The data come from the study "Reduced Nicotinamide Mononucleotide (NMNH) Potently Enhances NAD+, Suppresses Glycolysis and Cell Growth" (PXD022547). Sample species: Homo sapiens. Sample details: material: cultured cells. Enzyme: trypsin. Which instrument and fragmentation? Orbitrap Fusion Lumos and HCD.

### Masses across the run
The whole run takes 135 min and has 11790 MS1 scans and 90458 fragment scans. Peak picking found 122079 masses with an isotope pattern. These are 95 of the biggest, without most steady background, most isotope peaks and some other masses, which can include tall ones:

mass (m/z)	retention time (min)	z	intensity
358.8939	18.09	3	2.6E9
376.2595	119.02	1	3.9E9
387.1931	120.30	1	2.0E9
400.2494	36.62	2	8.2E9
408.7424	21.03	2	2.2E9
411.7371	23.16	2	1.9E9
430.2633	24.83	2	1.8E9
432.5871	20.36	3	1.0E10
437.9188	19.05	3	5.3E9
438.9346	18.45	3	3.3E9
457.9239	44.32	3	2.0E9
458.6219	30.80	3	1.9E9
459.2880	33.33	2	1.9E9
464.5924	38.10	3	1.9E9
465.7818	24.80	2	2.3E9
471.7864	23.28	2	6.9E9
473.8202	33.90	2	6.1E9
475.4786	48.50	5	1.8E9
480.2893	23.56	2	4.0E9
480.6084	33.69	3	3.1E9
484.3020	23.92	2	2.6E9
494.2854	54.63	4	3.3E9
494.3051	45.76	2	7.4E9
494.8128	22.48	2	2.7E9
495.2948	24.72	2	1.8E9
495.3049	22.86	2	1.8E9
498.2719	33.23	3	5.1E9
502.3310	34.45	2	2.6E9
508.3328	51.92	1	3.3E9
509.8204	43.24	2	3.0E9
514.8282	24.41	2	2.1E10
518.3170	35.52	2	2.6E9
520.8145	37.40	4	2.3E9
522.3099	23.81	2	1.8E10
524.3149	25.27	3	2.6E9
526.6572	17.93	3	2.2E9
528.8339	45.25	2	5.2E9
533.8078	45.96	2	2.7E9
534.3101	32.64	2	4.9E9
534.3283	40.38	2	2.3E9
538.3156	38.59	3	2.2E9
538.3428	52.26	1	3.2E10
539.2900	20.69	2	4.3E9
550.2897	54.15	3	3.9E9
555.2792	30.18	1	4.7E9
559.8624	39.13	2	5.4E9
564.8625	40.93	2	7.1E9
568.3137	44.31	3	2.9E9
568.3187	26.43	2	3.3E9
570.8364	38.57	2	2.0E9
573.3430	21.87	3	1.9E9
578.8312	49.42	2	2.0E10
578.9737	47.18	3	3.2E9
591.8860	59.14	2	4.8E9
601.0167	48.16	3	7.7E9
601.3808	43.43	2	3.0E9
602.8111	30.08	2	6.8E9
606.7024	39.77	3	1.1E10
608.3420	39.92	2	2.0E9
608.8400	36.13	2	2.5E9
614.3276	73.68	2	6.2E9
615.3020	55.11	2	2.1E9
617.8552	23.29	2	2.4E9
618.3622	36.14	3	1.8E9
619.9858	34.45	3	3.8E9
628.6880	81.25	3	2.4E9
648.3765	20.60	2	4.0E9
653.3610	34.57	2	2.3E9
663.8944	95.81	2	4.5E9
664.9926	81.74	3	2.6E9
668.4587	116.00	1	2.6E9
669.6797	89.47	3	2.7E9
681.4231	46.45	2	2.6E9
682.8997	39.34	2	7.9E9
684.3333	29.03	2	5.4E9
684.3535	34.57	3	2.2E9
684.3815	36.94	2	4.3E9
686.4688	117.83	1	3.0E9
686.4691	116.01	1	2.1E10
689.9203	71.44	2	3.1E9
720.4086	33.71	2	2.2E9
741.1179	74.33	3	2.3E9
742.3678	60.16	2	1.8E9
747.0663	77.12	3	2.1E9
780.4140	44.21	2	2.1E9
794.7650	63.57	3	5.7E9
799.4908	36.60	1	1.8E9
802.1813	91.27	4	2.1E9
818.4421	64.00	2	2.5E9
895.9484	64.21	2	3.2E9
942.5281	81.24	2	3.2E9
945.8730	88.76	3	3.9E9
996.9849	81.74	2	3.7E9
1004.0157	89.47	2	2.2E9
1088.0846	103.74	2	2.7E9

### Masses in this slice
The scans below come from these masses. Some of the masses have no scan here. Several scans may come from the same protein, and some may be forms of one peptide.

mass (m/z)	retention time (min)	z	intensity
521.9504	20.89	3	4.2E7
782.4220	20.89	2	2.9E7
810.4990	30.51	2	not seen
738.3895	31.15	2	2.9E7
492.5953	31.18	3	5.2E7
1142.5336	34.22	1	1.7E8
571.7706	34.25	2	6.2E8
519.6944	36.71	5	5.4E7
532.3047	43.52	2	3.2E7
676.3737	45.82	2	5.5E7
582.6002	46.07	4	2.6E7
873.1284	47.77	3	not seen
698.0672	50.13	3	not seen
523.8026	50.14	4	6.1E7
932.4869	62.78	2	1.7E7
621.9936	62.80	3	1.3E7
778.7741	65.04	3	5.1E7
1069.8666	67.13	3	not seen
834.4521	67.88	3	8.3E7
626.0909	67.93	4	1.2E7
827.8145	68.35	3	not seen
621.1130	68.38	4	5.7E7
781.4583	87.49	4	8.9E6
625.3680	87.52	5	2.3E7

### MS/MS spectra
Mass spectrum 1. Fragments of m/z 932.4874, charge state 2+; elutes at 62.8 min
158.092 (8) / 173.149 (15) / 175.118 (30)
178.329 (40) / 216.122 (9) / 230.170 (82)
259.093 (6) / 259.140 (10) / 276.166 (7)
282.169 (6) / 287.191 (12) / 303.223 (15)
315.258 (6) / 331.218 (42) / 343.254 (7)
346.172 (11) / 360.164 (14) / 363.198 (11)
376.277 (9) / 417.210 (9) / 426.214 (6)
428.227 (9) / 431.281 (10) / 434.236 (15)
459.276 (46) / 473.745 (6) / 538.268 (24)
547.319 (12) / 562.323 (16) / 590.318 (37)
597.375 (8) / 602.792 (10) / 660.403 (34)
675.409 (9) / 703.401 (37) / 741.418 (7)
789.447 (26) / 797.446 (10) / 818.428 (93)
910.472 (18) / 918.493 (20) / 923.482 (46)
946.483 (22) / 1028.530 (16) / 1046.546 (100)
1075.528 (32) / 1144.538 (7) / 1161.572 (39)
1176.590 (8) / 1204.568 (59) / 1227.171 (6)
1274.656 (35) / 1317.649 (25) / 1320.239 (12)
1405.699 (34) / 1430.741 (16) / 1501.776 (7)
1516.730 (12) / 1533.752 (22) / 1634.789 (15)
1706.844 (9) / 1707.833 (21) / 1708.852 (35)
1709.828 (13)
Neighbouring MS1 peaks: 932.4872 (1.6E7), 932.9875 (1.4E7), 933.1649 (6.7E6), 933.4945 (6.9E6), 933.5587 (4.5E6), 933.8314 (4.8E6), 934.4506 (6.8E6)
Peak annotations: 175.118: y1 +R | 276.166: y2 +T | 363.198: y3 +S | 434.236: y4 +A | 547.319: y5 +L | 660.403: y6 +L | 789.447: y7 +E | 918.493: y8 +E | 1046.546: y9 +Q | 1161.572: y10 +D | 1274.656: y11 +L | 1405.699: y12 +M | 1533.752: y13 +Q | 331.218: b1 +(+229.16)-T | 459.276: b2 +Q | 590.318: b3 +M | 703.401: b4 +L | 818.428: b5 +D | 946.483: b6 +Q | 1075.528: b7 +E | 1204.568: b8 +E | 1317.649: b9 +L | 1430.741: b10 +L | 1501.776: b11 +A | 158.092: y1-NH3 | 259.140: y2-NH3 | 346.172: y3-NH3 | 417.210: y4-NH3 | 1028.530: y9-H2O | 1144.538: y10-NH3 | 1516.730: y13-NH3 | 303.223: a1 | 431.281: a2 | 562.323: a3 | 675.409: a4 | 923.482: parent-H2O++ | 259.093: int(EE) | 230.170: whole tag
First choice: (+229.16)-TQMLDQEELLASTR
ID confidence: very strong, 99%
Competing matches: none in contention
Source protein: Kinesin-1 heavy chain (KIF5B, P33176)

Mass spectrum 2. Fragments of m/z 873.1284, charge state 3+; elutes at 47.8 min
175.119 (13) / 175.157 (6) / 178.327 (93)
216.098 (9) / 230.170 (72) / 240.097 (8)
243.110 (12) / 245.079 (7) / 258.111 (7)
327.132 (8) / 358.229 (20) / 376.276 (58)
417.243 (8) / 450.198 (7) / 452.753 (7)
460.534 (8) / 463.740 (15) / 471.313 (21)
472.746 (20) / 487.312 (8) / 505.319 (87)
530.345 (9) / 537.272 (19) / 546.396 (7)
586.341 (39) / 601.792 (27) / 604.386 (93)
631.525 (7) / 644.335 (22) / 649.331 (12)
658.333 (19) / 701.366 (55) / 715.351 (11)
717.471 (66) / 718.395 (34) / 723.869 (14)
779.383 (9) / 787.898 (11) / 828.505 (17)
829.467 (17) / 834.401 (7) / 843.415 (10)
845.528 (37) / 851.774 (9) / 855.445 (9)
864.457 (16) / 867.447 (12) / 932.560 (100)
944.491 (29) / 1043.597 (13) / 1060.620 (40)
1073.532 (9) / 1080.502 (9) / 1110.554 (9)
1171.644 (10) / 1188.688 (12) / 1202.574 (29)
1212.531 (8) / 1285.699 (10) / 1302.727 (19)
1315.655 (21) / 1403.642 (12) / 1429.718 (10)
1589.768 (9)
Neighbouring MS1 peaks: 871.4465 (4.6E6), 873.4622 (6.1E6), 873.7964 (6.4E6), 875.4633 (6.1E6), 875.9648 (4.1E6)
Peak annotations: 376.276: y1 +K(+229.16) | 505.319: y2 +E | 604.386: y3 +V | 717.471: y4 +L | 845.528: y5 +Q | 932.560: y6 +S | 1060.620: y7 +Q | 1188.688: y8 +Q | 1302.727: y9 +N | 829.467: b5 | 944.491: b6 +D | 472.746: b6++ | 1073.532: b7 +E | 537.272: b7++ | 1202.574: b8 +E | 601.792: b8++ | 1315.655: b9 +I | 658.333: b9++ | 1429.718: b10 +N | 715.351: b10++ | 779.383: b11++ +Q | 843.415: b12++ +Q | 487.312: y2-H2O | 828.505: y5-NH3 | 1043.597: y7-NH3 | 1171.644: y8-NH3 | 1285.699: y9-NH3 | 463.740: b6-H2O++ | 649.331: b9-H2O++ | 834.401: b12-H2O++ | 867.447: parent-NH3+++ | 216.098: int(QS) | 243.110: int(NQ) | 245.079: int(DE) | 230.170: whole tag
First choice: QLDDK(+229.16)DEEINQQSQLVEK(+229.16)
ID confidence: very strong, 99%
Competing matches: none in contention
Source protein: Kinesin-1 heavy chain (KIF5B, P33176)

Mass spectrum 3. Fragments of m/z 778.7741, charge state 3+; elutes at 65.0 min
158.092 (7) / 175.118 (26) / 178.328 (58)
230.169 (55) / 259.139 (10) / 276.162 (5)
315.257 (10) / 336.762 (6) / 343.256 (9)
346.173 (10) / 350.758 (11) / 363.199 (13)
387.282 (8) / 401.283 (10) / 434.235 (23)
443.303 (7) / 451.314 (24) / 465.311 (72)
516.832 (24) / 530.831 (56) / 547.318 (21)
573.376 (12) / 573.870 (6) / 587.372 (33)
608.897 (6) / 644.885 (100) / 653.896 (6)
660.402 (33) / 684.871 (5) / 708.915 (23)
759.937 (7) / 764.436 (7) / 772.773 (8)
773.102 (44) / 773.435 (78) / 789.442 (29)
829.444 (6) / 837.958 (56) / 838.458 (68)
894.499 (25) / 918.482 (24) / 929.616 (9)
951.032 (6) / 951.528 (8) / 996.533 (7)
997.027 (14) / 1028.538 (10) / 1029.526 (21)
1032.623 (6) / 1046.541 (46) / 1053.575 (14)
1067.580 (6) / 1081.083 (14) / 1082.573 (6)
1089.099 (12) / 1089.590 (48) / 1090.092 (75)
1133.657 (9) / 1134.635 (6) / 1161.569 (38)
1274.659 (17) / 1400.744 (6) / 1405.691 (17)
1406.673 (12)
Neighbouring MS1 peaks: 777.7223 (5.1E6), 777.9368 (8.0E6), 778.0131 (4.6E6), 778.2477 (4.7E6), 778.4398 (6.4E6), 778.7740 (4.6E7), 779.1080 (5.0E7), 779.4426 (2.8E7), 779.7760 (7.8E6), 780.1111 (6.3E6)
Relative to scan 1, this peptide measures about 470.34 Da heavier. Shared peaks include scan 1's y5, y6, y7, y8, y9, y10, y11 and y12. Moved by the same mass: scan 1's b2 to 929.616 (b4 here).
Peak annotations: 175.118: y1 +R | 276.162: y2 +T | 363.199: y3 +S | 434.235: y4 +A | 547.318: y5 +L | 660.402: y6 +L | 789.442: y7 +E | 918.482: y8 +E | 1046.541: y9 +Q | 1161.569: y10 +D | 1274.659: y11 +L | 1405.691: y12 +M | 996.533: y15++ +K(+229.16)TQ | 343.256: b1 +(+229.16)-L | 350.758: b2++ +K(+229.16) | 401.283: b3++ +T | 929.616: b4 +Q | 465.311: b4++ | 530.831: b5++ +M | 587.372: b6++ +L | 644.885: b7++ +D | 708.915: b8++ +Q | 773.435: b9++ +E | 837.958: b10++ +E | 894.499: b11++ +L | 951.032: b12++ +L | 158.092: y1-NH3 | 259.139: y2-NH3 | 346.173: y3-NH3 | 1028.538: y9-H2O | 1029.526: y9-NH3 | 764.436: b9-H2O++ | 829.444: b10-NH3++ | 315.257: a1 | 772.773: parent-H2O+++ | 773.102: parent-NH3+++ | 230.169: whole tag | 838.458: b10++ M+1 | 951.528: b12++ M+1 | 997.027: y15++ M+1
First choice: (+229.16)-LK(+229.16)TQMLDQEELLASTR
ID confidence: very strong, 99%
Competing matches: none in contention
Source protein: Kinesin-1 heavy chain (KIF5B, P33176)

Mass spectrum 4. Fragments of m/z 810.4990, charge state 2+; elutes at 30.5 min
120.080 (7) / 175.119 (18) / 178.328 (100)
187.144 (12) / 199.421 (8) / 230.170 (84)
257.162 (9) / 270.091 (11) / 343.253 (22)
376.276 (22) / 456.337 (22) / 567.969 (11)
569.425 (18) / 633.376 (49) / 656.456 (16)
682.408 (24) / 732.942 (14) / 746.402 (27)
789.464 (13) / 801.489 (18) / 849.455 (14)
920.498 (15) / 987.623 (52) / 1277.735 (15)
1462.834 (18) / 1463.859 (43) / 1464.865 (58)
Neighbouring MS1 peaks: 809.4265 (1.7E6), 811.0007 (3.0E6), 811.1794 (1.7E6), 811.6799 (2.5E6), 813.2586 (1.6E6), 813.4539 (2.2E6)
Peak annotations: 376.276: y1 +K(+229.16) | 633.376: y3 +QE | 849.455: y5 +TD | 920.498: y6 +A | 1277.735: y7 +K(+229.16) | 343.253: b1 +(+229.16)-L | 987.623: b5 | 801.489: parent-H2O++ | 230.170: whole tag
First choice: (+229.16)-LK(+229.16)ATDQEK(+229.16)
ID confidence: strong, 85%
Competing matches: something unlisted - very weak, 15%
Source protein: Kinesin-1 heavy chain (KIF5B, P33176)

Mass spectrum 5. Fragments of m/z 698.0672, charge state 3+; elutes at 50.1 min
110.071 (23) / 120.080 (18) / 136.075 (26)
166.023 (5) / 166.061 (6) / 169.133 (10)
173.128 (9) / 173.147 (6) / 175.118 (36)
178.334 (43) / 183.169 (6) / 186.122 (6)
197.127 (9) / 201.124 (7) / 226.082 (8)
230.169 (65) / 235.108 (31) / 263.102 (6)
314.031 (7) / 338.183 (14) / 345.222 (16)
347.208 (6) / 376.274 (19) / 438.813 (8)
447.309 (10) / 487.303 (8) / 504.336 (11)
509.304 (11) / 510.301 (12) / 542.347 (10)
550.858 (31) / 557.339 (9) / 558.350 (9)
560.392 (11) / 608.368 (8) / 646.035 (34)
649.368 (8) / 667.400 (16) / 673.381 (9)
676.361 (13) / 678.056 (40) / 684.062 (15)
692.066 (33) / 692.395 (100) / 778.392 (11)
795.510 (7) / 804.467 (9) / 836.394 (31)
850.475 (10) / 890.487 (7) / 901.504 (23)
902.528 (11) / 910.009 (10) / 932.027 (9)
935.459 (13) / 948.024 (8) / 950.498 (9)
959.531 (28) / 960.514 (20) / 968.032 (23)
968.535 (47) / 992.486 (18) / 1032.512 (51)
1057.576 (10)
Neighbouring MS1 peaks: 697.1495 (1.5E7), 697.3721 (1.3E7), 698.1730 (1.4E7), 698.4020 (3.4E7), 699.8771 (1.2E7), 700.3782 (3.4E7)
Peak annotations: 175.118: y1 +R | 345.222: y3 +AV | 550.858: y7++ | 608.368: y8++ +D | 850.475: y12++ | 778.392: b4 | 992.486: b6 +VD | 910.009: b11++ | 959.531: b12++ +V | 542.347: y7-NH3++ | 901.504: b11-NH3++ | 692.066: parent-H2O+++ | 692.395: parent-NH3+++ | 136.075: immonium Y | 230.169: whole tag
First choice: (+229.16)-YQQEVDRIK(+229.16)EAVR
ID confidence: very strong, 98%
Competing matches: none in contention
Source protein: Kinesin-1 heavy chain (KIF5B, P33176) (or a close relative)

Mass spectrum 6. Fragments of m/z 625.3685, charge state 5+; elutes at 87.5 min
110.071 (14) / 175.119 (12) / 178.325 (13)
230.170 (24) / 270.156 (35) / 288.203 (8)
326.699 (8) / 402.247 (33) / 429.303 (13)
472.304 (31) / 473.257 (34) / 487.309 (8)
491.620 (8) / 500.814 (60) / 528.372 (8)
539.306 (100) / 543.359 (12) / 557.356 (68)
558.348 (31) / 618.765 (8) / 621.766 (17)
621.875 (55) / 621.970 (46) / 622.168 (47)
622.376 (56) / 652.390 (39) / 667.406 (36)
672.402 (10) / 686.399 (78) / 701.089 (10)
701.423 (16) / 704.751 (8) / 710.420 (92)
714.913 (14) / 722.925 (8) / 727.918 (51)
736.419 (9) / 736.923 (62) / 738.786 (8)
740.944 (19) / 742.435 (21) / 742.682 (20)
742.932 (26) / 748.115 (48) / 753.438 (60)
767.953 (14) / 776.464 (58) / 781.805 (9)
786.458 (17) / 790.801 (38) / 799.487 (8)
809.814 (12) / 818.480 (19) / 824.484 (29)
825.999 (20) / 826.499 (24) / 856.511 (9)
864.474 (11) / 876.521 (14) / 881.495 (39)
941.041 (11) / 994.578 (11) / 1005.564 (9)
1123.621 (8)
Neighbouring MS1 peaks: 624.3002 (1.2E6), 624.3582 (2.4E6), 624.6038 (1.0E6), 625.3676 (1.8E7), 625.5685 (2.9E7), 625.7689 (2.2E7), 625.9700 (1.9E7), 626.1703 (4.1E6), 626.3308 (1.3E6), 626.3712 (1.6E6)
Peak annotations: 175.119: y1 +R | 288.203: y2 +L | 402.247: y3 +N | 539.306: y4 +H | 270.156: y4++ | 652.390: y5 +L | 326.699: y5++ | 753.438: y6 +T | 881.495: y7 +Q | 994.578: y8 +L | 1123.621: y9 +E | 740.944: y10++ +K(+229.16) | 776.464: y11++ +A | 825.999: y12++ +V | 876.521: y13++ +T | 941.041: y14++ +E | 1005.564: y15++ +E | 473.257: b2 +(+229.16)-QD | 472.304: b4++ +LK(+229.16) | 500.814: b5++ +G | 557.356: b6++ +L | 621.875: b7++ +E | 686.399: b8++ +E | 736.923: b9++ +T | 786.458: b10++ +V | 667.406: b12+++ +AK(+229.16) | 710.420: b13+++ +E | 748.115: b14+++ +L | 790.801: b15+++ +Q | 824.484: b16+++ +T | 864.474: y7-NH3 | 767.953: y11-NH3++ | 727.918: b9-H2O++ | 558.348: a3 | 621.766: parent-H2O^5 | 621.970: parent-NH3^5 | 429.303: int(AK(+229.16)) | 487.309: int(K(+229.16)E) | 528.372: int(LK(+229.16)G) | 110.071: immonium H | 230.170: whole tag | 622.168: parent-NH3^5 M+1 | 622.376: b7++ M+1 | 826.499: y12++ M+1
First choice: (+229.16)-QDLK(+229.16)GLEETVAK(+229.16)ELQTLHNLR
ID confidence: very strong, 99%
Competing matches: none in contention
Source protein: Kinesin-1 heavy chain (KIF5B, P33176)

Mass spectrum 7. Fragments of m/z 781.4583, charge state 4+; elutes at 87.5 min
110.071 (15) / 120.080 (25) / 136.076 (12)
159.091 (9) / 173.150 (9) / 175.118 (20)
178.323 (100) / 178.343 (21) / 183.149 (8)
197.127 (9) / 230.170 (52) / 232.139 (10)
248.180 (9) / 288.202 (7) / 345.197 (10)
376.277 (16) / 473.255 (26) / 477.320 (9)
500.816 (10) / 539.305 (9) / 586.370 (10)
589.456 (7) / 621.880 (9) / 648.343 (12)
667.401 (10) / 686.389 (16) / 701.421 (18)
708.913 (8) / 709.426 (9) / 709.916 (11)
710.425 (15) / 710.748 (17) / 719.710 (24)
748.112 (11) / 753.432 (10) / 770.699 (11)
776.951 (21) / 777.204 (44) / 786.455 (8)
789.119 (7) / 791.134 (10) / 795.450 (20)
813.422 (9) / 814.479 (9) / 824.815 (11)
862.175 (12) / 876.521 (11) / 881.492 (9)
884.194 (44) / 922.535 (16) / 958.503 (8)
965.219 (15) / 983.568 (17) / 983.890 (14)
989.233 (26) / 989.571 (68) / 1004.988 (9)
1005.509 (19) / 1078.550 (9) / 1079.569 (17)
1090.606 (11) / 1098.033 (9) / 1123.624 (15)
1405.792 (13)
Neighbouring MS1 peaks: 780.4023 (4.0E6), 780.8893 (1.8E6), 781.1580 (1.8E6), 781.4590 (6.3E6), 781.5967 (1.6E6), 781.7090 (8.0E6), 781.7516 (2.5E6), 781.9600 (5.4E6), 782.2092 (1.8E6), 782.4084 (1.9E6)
The same neutral mass as scan 6, in a different charge state and at about the same time. The peaks in common include scan 6's b14+++, y1, y2, y4, y6, y7, y9 and y13++.
Peak annotations: 175.118: y1 +R | 288.202: y2 +L | 539.305: y4 +HN | 753.432: y6 +TL | 881.492: y7 +Q | 1123.624: y9 +EL | 876.521: y13++ | 1090.606: y17++ | 884.194: y19+++ +LK(+229.16) | 922.535: y20+++ +D | 473.255: b2 +(+229.16)-QD | 500.816: b5++ +LK(+229.16)G | 621.880: b7++ +LE | 686.389: b8++ +E | 786.455: b10++ +TV | 667.401: b12+++ +AK(+229.16) | 710.425: b13+++ +E | 748.112: b14+++ +L | 862.175: b17+++ +QTL | 983.568: b20+++ +HNL | 776.951: parent-H2O++++ | 777.204: parent-NH3++++ | 110.071: immonium H | 230.170: whole tag
First choice: (+229.16)-QDLK(+229.16)GLEETVAK(+229.16)ELQTLHNLR
ID confidence: very strong, 99%
Competing matches: none in contention
Source protein: Kinesin-1 heavy chain (KIF5B, P33176)

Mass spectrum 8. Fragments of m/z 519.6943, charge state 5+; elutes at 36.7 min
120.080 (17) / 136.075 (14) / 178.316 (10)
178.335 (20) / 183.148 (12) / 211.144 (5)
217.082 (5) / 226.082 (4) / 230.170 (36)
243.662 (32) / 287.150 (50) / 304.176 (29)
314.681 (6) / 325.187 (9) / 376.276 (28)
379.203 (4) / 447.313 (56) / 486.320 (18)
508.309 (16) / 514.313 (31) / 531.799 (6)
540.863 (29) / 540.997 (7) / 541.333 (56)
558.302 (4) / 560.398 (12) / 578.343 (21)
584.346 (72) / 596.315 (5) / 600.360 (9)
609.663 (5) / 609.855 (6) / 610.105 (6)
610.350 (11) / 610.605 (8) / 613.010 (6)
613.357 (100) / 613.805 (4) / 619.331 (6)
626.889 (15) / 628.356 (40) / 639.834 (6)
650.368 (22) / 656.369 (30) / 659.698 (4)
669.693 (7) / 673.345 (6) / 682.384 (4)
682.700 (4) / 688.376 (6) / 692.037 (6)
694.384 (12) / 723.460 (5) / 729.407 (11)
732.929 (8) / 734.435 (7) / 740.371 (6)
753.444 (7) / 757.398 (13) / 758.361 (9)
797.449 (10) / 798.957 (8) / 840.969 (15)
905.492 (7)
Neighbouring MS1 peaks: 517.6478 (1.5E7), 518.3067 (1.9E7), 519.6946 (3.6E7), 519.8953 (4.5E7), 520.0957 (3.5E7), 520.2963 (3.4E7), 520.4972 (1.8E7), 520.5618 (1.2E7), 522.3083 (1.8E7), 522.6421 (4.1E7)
Peak annotations: 376.276: y1 +K(+229.16) | 447.313: y2 +A | 560.398: y3 +I | 723.460: y4 +Y | 540.863: y5++ +K(+229.16) | 626.889: y7++ +GD | 508.309: y9+++ +NR | 541.333: y10+++ +V | 584.346: y11+++ +E | 613.357: y12+++ +S | 656.369: y13+++ +E | 694.384: y14+++ +N | 304.176: b2 +FR | 514.313: b4 +PL | 628.356: b5 +N | 314.681: b5++ | 757.398: b6 +E | 379.203: b6++ | 753.444: y9-NH3++ | 287.150: b2-NH3 | 610.350: b5-H2O | 740.371: b6-NH3 | 486.320: a4 | 600.360: a5 | 729.407: a6 | 183.148: int(PL-CO) | 211.144: int(PL) | 217.082: int(ES) | 325.187: int(PLN) | 120.080: immonium F | 136.075: immonium Y | 230.170: whole tag
First choice: FRPLNESEVNRGDK(+229.16)YIAK(+229.16)
ID confidence: very strong, 99%
Competing matches: none in contention
Source protein: Kinesin-1 heavy chain (KIF5B, P33176)

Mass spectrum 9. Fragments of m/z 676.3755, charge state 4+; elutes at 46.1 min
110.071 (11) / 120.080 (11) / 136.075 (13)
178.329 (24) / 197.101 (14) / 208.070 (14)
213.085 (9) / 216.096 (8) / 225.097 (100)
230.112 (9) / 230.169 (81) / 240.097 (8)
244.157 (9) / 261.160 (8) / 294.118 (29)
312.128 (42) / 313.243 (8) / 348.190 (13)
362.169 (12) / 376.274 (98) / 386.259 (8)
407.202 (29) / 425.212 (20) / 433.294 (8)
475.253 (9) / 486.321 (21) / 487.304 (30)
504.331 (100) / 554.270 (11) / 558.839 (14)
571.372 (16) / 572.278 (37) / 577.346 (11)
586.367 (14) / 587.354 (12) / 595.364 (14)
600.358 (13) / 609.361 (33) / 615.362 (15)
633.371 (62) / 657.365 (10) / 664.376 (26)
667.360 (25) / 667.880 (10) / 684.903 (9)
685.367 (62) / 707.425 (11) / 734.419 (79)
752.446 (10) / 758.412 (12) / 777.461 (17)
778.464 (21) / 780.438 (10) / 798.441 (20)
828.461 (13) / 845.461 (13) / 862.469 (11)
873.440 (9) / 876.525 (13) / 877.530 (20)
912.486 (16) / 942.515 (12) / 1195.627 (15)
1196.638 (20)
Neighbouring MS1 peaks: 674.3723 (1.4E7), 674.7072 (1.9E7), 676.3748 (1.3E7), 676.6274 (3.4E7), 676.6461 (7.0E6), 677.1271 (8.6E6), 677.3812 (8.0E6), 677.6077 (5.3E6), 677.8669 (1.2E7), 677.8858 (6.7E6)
Peak annotations: 376.274: y1 +K(+229.16) | 504.331: y2 +Q | 633.371: y3 +E | 734.419: y4 +T | 862.469: y5 +Q | 225.097: b2 +SH | 312.128: b3 +S | 425.212: b4 +I | 572.278: b5 +F | 685.367: b6 +L | 798.441: b7 +I | 912.486: b8 +N | 684.903: b10++ +VK(+229.16) | 486.321: y2-H2O | 487.304: y2-NH3 | 244.157: y2-NH3++ | 615.362: y3-H2O | 845.461: y5-NH3 | 294.118: b3-H2O | 407.202: b4-H2O | 554.270: b5-H2O | 780.438: b7-H2O | 197.101: a2 | 657.365: a6 | 216.096: int(NT) | 230.112: int(TQ) | 261.160: int(IF) | 348.190: int(SIF) | 571.372: int(NVK(+229.16)) | 110.071: immonium H | 120.080: immonium F | 230.169: whole tag
First choice: SHSIFLINVK(+229.16)QENTQTEQK(+229.16)
ID confidence: very strong, 99%
Competing matches: none in contention
Source protein: Kinesin-1 heavy chain (KIF5B, P33176)

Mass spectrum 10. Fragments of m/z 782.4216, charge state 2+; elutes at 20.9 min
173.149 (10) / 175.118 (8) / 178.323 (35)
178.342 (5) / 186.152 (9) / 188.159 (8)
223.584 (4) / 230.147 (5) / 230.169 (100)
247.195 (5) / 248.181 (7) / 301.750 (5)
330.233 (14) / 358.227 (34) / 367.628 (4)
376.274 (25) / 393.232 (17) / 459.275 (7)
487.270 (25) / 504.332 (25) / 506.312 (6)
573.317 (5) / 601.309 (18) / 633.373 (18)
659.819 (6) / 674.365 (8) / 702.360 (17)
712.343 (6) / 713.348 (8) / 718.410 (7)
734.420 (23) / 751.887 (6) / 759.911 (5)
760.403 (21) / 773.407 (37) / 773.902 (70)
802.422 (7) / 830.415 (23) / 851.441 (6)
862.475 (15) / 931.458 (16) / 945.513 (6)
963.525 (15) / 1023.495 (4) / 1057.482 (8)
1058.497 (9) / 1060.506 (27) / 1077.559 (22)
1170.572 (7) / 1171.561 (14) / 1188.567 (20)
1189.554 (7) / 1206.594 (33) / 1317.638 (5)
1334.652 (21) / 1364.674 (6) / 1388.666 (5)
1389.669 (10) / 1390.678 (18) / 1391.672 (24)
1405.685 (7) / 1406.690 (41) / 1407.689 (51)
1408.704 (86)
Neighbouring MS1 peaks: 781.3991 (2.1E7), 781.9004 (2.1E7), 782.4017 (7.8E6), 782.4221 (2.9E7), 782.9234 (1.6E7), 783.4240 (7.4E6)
Relative to scan 9, the neutral mass is about 1138.64 Da lighter. Recurring here: scan 9's y1, y2, y3, y4 and y5.
Peak annotations: 376.274: y1 +K(+229.16) | 504.332: y2 +Q | 633.373: y3 +E | 734.420: y4 +T | 862.475: y5 +Q | 963.525: y6 +T | 1077.559: y7 +N | 1206.594: y8 +E | 358.227: b1 +(+229.16)-Q | 487.270: b2 +E | 601.309: b3 +N | 702.360: b4 +T | 830.415: b5 +Q | 931.458: b6 +T | 1060.506: b7 +E | 1188.567: b8 +Q | 945.513: y6-H2O | 330.233: a1 | 459.275: a2 | 573.317: a3 | 674.365: a4 | 802.422: a5 | 773.407: parent-H2O++ | 773.902: parent-NH3++ | 230.169: whole tag
First choice: (+229.16)-QENTQTEQK(+229.16)
ID confidence: very strong, 99%
Competing matches: none in contention
Source protein: Kinesin-1 heavy chain (KIF5B, P33176)

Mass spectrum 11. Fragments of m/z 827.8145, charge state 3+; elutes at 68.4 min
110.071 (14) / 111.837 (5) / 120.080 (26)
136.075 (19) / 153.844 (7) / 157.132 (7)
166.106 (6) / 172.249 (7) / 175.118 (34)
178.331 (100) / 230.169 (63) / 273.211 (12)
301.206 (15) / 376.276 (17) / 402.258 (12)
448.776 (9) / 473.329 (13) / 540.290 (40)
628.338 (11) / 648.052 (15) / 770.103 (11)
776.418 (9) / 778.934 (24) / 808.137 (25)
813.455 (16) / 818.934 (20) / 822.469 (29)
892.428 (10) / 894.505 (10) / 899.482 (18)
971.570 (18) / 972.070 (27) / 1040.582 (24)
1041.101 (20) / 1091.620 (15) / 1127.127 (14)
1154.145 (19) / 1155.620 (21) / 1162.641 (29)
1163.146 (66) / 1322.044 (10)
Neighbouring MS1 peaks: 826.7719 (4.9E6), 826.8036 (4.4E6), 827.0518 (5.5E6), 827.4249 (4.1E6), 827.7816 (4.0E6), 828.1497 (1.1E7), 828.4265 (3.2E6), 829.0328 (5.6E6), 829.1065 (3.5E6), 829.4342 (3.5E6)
Peak annotations: 175.118: y1 +R | 540.290: y4 +FFA | 1040.582: y13++ | 301.206: b1 +(+229.16)-A | 402.258: b2 +T | 628.338: b4 +PE | 971.570: b11++ | 1154.145: b14++ +FFA | 273.211: a1 | 120.080: immonium F | 230.169: whole tag | 972.070: b11++ M+1
First choice: (+229.16)-ATPEEK(+229.16)LK(+229.16)LEDFFAR
ID confidence: strong, 90%
Competing matches: none in contention
Source protein: Glucose-6-phosphate 1-dehydrogenase (G6PD, P11413)

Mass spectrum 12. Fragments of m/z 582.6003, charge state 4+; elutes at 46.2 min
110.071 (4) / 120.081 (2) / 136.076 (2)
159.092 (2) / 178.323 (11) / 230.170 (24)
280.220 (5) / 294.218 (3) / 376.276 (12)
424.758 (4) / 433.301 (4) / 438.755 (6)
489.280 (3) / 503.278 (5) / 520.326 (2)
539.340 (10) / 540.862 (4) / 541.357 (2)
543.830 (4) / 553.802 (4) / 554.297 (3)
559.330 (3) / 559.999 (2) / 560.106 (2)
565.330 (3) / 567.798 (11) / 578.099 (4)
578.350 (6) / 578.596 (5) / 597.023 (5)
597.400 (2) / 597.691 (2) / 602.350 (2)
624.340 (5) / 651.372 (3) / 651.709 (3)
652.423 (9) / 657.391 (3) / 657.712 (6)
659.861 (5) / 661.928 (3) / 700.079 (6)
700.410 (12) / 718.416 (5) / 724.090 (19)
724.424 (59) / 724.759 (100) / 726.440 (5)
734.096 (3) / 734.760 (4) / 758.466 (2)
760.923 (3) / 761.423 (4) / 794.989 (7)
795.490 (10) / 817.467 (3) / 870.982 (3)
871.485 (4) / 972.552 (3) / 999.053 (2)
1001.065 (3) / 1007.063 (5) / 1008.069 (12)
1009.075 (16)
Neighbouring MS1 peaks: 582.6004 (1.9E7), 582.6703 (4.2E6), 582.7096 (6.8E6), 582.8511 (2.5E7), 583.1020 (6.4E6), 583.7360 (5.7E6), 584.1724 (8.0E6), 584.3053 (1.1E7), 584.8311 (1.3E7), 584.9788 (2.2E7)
Peak annotations: 376.276: y1 +K(+229.16) | 539.340: y2 +Y | 652.423: y3 +L | 540.862: y5++ +AK(+229.16) | 597.400: y6++ +I | 661.928: y7++ +E | 726.440: y8++ +E | 870.982: y10++ +C(+57.02)E | 294.218: b1++ +(+229.16)-K(+229.16) | 438.755: b3++ +C(+57.02)E | 503.278: b4++ +E | 567.798: b5++ +E | 624.340: b6++ +I | 659.861: b7++ +A | 559.330: b8+++ +K(+229.16) | 597.023: b9+++ +L | 651.372: b10+++ +Y | 578.099: parent-H2O++++ | 578.350: parent-NH3++++ | 136.076: immonium Y | 230.170: whole tag | 578.596: parent-NH3++++ M+1 | 651.709: b10+++ M+1 | 871.485: y10++ M+1
First choice: (+229.16)-K(+229.16)C(+57.02)EEEIAK(+229.16)LYK(+229.16)
ID confidence: very strong, 99%
Competing matches: none in contention
Source protein: Kinesin-1 heavy chain (KIF5B, P33176)

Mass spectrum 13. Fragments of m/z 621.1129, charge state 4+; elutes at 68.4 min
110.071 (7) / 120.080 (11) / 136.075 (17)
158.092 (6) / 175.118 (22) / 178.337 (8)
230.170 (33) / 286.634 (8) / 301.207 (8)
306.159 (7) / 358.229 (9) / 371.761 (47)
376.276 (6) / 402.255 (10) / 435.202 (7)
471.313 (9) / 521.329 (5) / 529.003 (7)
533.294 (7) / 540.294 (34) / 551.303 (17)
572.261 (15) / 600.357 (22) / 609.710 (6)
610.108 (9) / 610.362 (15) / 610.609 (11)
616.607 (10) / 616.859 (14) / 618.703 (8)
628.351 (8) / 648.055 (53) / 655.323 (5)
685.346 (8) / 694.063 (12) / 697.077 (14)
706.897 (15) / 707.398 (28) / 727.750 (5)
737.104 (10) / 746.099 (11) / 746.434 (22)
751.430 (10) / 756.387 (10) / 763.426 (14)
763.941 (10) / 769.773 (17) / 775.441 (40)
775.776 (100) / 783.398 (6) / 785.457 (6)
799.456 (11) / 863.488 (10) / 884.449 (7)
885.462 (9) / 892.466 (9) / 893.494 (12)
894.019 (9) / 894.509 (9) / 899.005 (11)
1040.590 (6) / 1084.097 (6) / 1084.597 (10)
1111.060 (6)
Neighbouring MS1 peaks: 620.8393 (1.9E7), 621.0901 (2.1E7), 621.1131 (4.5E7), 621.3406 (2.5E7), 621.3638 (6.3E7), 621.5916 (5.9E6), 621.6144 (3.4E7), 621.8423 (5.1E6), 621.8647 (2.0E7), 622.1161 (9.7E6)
The same neutral mass as scan 11, at another charge and at about the same time. Shared peaks include scan 11's b1, b2, b4, y1, y4 and y13++.
Peak annotations: 175.118: y1 +R | 540.294: y4 +FFA | 655.323: y5 +D | 618.703: y11+++ | 1040.590: y13++ +PE | 694.063: y13+++ | 727.750: y14+++ +T | 301.207: b1 +(+229.16)-A | 402.255: b2 +T | 628.351: b4 +PE | 529.003: b8+++ | 609.710: b10+++ +LE | 648.055: b11+++ +D | 697.077: b12+++ +F | 746.099: b13+++ +F | 769.773: b14+++ +A | 158.092: y1-NH3 | 471.313: a3 | 600.357: a4 | 616.607: parent-H2O++++ | 616.859: parent-NH3++++ | 120.080: immonium F | 230.170: whole tag | 746.434: b13+++ M+1
First choice: (+229.16)-ATPEEK(+229.16)LK(+229.16)LEDFFAR
ID confidence: very strong, 99%
Competing matches: none in contention
Source protein: Glucose-6-phosphate 1-dehydrogenase (G6PD, P11413)

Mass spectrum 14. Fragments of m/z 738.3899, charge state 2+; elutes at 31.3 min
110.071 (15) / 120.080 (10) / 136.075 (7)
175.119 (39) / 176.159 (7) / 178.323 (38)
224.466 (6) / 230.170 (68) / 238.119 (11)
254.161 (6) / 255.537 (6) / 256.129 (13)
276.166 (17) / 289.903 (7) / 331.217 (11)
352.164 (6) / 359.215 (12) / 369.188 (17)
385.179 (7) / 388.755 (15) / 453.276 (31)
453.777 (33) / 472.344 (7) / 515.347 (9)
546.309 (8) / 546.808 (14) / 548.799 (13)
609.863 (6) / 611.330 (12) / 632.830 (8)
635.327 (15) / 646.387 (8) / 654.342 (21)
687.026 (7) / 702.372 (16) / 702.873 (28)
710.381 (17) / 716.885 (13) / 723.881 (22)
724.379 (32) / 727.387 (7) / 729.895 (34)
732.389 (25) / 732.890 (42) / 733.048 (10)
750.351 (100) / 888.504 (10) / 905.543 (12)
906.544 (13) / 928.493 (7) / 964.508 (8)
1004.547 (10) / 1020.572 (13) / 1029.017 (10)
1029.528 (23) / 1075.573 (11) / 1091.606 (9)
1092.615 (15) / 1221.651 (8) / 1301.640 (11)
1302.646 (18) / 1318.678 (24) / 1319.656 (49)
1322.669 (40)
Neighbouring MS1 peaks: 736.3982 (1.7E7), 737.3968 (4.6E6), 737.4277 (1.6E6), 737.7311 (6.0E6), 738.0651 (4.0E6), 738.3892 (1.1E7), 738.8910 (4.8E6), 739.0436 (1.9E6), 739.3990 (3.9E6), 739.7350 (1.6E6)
Peak annotations: 175.119: y1 +R | 905.543: y5 | 453.276: y5++ | 1020.572: y6 +D | 1091.606: y7 +A | 546.309: y7++ | 256.129: b3 +GPT | 515.347: y2-NH3 | 646.387: y3-NH3 | 238.119: b3-H2O | 230.170: whole tag | 453.777: y5++ M+1 | 906.544: y5 M+1
First choice: GPTEADELMK(+229.16)R
ID confidence: very strong, 99%
Competing matches: none in contention
Source protein: Glucose-6-phosphate 1-dehydrogenase (G6PD, P11413)

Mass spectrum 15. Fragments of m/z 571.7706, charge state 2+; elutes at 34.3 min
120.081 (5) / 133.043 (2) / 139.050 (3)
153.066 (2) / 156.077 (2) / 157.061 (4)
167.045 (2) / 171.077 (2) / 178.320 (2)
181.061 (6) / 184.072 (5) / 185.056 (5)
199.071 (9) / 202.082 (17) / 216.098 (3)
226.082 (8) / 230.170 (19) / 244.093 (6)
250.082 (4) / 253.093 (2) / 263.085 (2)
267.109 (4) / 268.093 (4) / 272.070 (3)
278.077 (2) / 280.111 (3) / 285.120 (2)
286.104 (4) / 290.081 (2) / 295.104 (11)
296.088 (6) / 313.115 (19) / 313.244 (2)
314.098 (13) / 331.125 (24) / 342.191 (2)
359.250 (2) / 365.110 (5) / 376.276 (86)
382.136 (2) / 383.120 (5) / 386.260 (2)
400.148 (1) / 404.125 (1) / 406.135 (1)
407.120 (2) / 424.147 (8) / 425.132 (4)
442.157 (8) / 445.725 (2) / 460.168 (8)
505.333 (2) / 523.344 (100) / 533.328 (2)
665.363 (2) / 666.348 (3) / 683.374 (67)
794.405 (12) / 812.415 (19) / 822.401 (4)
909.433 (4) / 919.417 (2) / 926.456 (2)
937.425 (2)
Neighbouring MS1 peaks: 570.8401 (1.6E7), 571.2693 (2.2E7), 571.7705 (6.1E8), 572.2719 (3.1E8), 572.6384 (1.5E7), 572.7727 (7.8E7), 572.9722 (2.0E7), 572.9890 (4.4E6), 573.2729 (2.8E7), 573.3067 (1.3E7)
Peak annotations: 376.276: y1 +K(+229.16) | 523.344: y2 +F | 683.374: y3 +C(+57.02) | 812.415: y4 +E | 926.456: y5 +N | 331.125: b3 +(+42.01)-SSN | 460.168: b4 +E | 359.250: y1-NH3 | 505.333: y2-H2O | 665.363: y3-H2O | 666.348: y3-NH3 | 794.405: y4-H2O | 909.433: y5-NH3 | 199.071: b2-H2O | 313.115: b3-H2O | 314.098: b3-NH3 | 442.157: b4-H2O | 184.072: int(SN-H2O) | 202.082: int(SN) | 216.098: int(NE-CO) | 226.082: int(NE-H2O) | 244.093: int(NE) | 272.070: int(EC(+57.02)-H2O) | 290.081: int(EC(+57.02)) | 404.125: int(NEC(+57.02)) | 120.081: immonium F | 133.043: immonium C(cam) | 230.170: whole tag
First choice: (+42.01)-SSNEC(+57.02)FK(+229.16)
ID confidence: very strong, 99%
Competing matches: none in contention
Source protein: CCHC-type zinc finger nucleic acid binding protein (CNBP, P62633)

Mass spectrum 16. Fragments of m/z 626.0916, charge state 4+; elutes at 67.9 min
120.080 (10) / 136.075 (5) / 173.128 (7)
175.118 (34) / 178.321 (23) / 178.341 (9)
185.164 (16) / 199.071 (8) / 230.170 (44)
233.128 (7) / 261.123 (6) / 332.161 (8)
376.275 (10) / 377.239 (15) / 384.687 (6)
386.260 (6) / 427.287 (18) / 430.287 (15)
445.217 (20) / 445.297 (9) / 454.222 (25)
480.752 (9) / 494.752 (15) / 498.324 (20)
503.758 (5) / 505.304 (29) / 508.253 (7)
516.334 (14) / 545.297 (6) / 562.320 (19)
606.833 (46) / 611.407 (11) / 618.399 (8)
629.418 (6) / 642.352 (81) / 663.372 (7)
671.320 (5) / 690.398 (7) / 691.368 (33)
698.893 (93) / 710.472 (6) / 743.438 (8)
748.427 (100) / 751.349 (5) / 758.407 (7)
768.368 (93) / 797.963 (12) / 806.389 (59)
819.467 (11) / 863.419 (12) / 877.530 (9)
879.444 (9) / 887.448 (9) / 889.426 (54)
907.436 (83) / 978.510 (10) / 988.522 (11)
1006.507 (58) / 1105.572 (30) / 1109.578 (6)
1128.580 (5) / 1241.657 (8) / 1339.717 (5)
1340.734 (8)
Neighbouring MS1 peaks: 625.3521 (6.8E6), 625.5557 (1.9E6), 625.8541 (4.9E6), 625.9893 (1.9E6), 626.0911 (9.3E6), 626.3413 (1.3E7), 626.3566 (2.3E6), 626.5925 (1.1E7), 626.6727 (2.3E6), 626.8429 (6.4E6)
Peak annotations: 175.118: y1 +R | 508.253: y4 +AFD | 671.320: y5 +Y | 768.368: y6 +P | 384.687: y6++ | 606.833: y8++ +SK(+229.16) | 642.352: y9++ +A | 698.893: y10++ +I | 748.427: y11++ +V | 797.963: y12++ +V | 377.239: b1 +(+229.16)-F | 562.320: b3 +QG | 691.368: b4 +E | 806.389: b5 +D | 907.436: b6 +T | 1006.507: b7 +V | 1105.572: b8 +V | 751.349: y6-NH3 | 545.297: b3-NH3 | 889.426: b6-H2O | 663.372: a4 | 879.444: a6 | 978.510: a7 | 233.128: int(PY-CO) | 261.123: int(PY) | 332.161: int(PYA) | 427.287: int(SK(+229.16)-H2O) | 445.297: int(SK(+229.16)) | 498.324: int(ASK(+229.16)-H2O) | 516.334: int(ASK(+229.16)) | 629.418: int(IASK(+229.16)) | 120.080: immonium F | 136.075: immonium Y | 230.170: whole tag
First choice: (+229.16)-FQGEDTVVIASK(+229.16)PYAFDR
ID confidence: very strong, 99%
Competing matches: none in contention
Source protein: Kinesin-1 heavy chain (KIF5B, P33176)

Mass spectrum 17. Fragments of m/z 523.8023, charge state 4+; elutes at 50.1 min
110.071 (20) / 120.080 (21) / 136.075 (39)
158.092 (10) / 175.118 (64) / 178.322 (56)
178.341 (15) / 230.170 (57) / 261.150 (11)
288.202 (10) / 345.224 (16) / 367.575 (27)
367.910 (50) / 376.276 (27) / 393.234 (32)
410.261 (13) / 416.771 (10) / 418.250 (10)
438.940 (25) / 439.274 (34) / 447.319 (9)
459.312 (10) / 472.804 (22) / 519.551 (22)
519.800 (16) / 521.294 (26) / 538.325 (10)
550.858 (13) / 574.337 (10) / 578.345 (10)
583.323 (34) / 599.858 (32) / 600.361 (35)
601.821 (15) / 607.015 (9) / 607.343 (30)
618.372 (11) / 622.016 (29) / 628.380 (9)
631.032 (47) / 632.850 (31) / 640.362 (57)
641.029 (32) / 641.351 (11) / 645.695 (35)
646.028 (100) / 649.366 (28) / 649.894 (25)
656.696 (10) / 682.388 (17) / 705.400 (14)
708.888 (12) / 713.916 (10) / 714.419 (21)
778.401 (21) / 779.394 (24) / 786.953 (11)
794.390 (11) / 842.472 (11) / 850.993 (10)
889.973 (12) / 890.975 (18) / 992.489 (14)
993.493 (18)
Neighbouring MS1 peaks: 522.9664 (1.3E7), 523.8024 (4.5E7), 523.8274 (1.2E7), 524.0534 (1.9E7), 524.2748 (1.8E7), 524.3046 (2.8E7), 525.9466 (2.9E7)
Same neutral mass as scan 5, in a different charge state and at about the same time. The peaks in common include that scan's b4, b6, y1, y3 and y7++.
Peak annotations: 175.118: y1 +R | 345.224: y3 +AV | 472.804: y6++ +IK(+229.16)E | 550.858: y7++ +R | 367.575: y7+++ | 438.940: y9+++ +VD | 393.234: b1 +(+229.16)-Y | 521.294: b2 +Q | 778.401: b4 +QE | 992.489: b6 +VD | 583.323: b10+++ | 607.015: b11+++ +A | 158.092: y1-NH3 | 599.858: y8-NH3++ | 713.916: y10-NH3++ | 519.551: parent-NH3++++ | 136.075: immonium Y | 230.170: whole tag | 439.274: y9+++ M+1 | 519.800: parent-NH3++++ M+1 | 600.361: y8-NH3++ M+1 | 993.493: b6 M+1
First choice: (+229.16)-YQQEVDRIK(+229.16)EAVR
ID confidence: very strong, 99%
Competing matches: none in contention
Source protein: Kinesin-1 heavy chain (KIF5B, P33176) (or a close relative)

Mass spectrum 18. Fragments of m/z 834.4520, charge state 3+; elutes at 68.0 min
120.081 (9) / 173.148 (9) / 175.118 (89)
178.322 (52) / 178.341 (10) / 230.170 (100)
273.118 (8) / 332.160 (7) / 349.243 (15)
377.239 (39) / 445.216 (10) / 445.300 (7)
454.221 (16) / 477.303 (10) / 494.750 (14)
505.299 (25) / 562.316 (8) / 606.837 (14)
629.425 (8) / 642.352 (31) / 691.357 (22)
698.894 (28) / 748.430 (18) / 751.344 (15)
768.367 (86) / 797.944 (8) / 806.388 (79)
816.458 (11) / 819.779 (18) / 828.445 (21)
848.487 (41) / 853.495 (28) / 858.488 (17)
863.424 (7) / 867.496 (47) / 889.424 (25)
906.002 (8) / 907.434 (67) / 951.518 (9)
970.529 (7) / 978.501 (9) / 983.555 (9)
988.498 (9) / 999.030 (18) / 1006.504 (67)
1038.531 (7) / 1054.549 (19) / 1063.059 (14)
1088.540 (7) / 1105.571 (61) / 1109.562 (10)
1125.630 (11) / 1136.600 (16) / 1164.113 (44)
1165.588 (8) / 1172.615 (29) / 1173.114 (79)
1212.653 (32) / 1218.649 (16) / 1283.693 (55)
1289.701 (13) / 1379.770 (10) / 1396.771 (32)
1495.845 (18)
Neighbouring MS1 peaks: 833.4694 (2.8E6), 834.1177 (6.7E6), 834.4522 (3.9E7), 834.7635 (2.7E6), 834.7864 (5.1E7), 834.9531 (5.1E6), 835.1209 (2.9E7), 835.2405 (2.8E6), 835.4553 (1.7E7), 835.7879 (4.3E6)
Same neutral mass as scan 16, at another charge and at about the same time. Shared peaks include scan 16's b7, b8, y1, y6, y8++, y9++, y10++ and y11++.
Peak annotations: 175.118: y1 +R | 768.367: y6 | 1125.630: y7 +K(+229.16) | 1212.653: y8 +S | 606.837: y8++ | 1283.693: y9 +A | 642.352: y9++ | 1396.771: y10 +I | 698.894: y10++ | 1495.845: y11 +V | 748.430: y11++ | 848.487: y13++ +TV | 906.002: y14++ +D | 970.529: y15++ +E | 999.030: y16++ +G | 1063.059: y17++ +Q | 377.239: b1 +(+229.16)-F | 505.299: b2 +Q | 562.316: b3 +G | 691.357: b4 +E | 806.388: b5 +D | 907.434: b6 +T | 1006.504: b7 +V | 1105.571: b8 +V | 1218.649: b9 +I | 1289.701: b10 +A | 867.496: b12++ +SK(+229.16) | 1164.113: b17++ | 273.118: y2-NH3 | 751.344: y6-NH3 | 1379.770: y10-NH3 | 1054.549: y17-NH3++ | 889.424: b6-H2O | 988.498: b7-H2O | 1088.540: b8-NH3 | 858.488: b12-H2O++ | 349.243: a1 | 477.303: a2 | 828.445: parent-H2O+++ | 332.160: int(PYA) | 445.300: int(SK(+229.16)) | 120.081: immonium F | 230.170: whole tag
First choice: (+229.16)-FQGEDTVVIASK(+229.16)PYAFDR
ID confidence: very strong, 99%
Competing matches: none in contention
Source protein: Kinesin-1 heavy chain (KIF5B, P33176)

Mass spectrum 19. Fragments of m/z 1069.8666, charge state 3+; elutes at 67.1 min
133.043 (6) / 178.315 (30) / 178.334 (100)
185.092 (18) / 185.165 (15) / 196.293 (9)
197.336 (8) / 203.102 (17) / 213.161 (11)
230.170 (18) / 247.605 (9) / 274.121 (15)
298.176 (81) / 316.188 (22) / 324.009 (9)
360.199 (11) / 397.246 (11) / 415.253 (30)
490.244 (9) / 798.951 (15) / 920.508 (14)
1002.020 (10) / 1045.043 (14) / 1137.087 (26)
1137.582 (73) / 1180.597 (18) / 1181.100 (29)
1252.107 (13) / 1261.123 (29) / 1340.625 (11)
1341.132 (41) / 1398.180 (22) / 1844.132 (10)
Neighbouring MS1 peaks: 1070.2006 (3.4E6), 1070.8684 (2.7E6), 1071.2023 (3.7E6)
Peak annotations: 360.199: y3 +GQR | 1045.043: y16++ | 1137.087: y18++ +PS | 1180.597: y19++ +S | 1340.625: y21++ +C(+57.02)C(+57.02) | 203.102: b2 +TT | 316.188: b3 +I | 415.253: b4 +V | 490.244: y4-NH3 | 1252.107: y20-NH3++ | 185.092: b2-H2O | 298.176: b3-H2O | 397.246: b4-H2O | 133.043: immonium C(cam) | 230.170: whole tag | 1181.100: y19++ M+1
First choice: TTIVIC(+57.02)C(+57.02)SPSSYNESETK(+229.16)STLLFGQR
ID confidence: strong, 90%
Competing matches: none in contention
Source protein: Kinesin-1 heavy chain (KIF5B, P33176)

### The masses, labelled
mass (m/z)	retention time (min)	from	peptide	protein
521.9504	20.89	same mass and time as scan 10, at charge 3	(+229.16)-QENTQTEQK(+229.16)	KIF5B
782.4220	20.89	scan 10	(+229.16)-QENTQTEQK(+229.16)	KIF5B
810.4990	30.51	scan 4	(+229.16)-LK(+229.16)ATDQEK(+229.16)	KIF5B
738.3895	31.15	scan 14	GPTEADELMK(+229.16)R	G6PD
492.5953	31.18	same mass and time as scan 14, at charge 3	GPTEADELMK(+229.16)R	G6PD
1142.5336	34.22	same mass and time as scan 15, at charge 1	(+42.01)-SSNEC(+57.02)FK(+229.16)	CNBP
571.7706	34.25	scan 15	(+42.01)-SSNEC(+57.02)FK(+229.16)	CNBP
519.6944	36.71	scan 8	FRPLNESEVNRGDK(+229.16)YIAK(+229.16)	KIF5B
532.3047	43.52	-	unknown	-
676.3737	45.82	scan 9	SHSIFLINVK(+229.16)QENTQTEQK(+229.16)	KIF5B
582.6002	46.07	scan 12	(+229.16)-K(+229.16)C(+57.02)EEEIAK(+229.16)LYK(+229.16)	KIF5B
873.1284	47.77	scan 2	QLDDK(+229.16)DEEINQQSQLVEK(+229.16)	KIF5B
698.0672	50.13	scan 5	(+229.16)-YQQEVDRIK(+229.16)EAVR	KIF5B (or a close relative)
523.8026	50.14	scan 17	(+229.16)-YQQEVDRIK(+229.16)EAVR	KIF5B (or a close relative)
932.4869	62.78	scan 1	(+229.16)-TQMLDQEELLASTR	KIF5B
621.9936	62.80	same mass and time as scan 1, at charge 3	(+229.16)-TQMLDQEELLASTR	KIF5B
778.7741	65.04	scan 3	(+229.16)-LK(+229.16)TQMLDQEELLASTR	KIF5B
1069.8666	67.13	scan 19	TTIVIC(+57.02)C(+57.02)SPSSYNESETK(+229.16)STLLFGQR	KIF5B
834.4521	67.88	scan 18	(+229.16)-FQGEDTVVIASK(+229.16)PYAFDR	KIF5B
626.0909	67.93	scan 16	(+229.16)-FQGEDTVVIASK(+229.16)PYAFDR	KIF5B
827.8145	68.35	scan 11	(+229.16)-ATPEEK(+229.16)LK(+229.16)LEDFFAR	G6PD
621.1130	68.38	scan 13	(+229.16)-ATPEEK(+229.16)LK(+229.16)LEDFFAR	G6PD
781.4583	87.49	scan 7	(+229.16)-QDLK(+229.16)GLEETVAK(+229.16)ELQTLHNLR	KIF5B
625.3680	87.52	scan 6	(+229.16)-QDLK(+229.16)GLEETVAK(+229.16)ELQTLHNLR	KIF5B

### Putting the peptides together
- Scans 1, 2, 3, 4, 5, 6, 7, 8, 9, 10, 12, 16, 17, 18 and 19: 12 peptides of Kinesin-1 heavy chain (KIF5B, P33176). These scans cover residues 15-50, 204-222, 296-321, 420-464, 754-761, 780-800 and 895-907 of its 963 residues. 1 of the peptides could also come from a close relative.
- Scans 11, 13 and 14: 2 peptides of Glucose-6-phosphate 1-dehydrogenase (G6PD, P11413). These scans cover residues 90-104 and 488-498 of its 515 residues.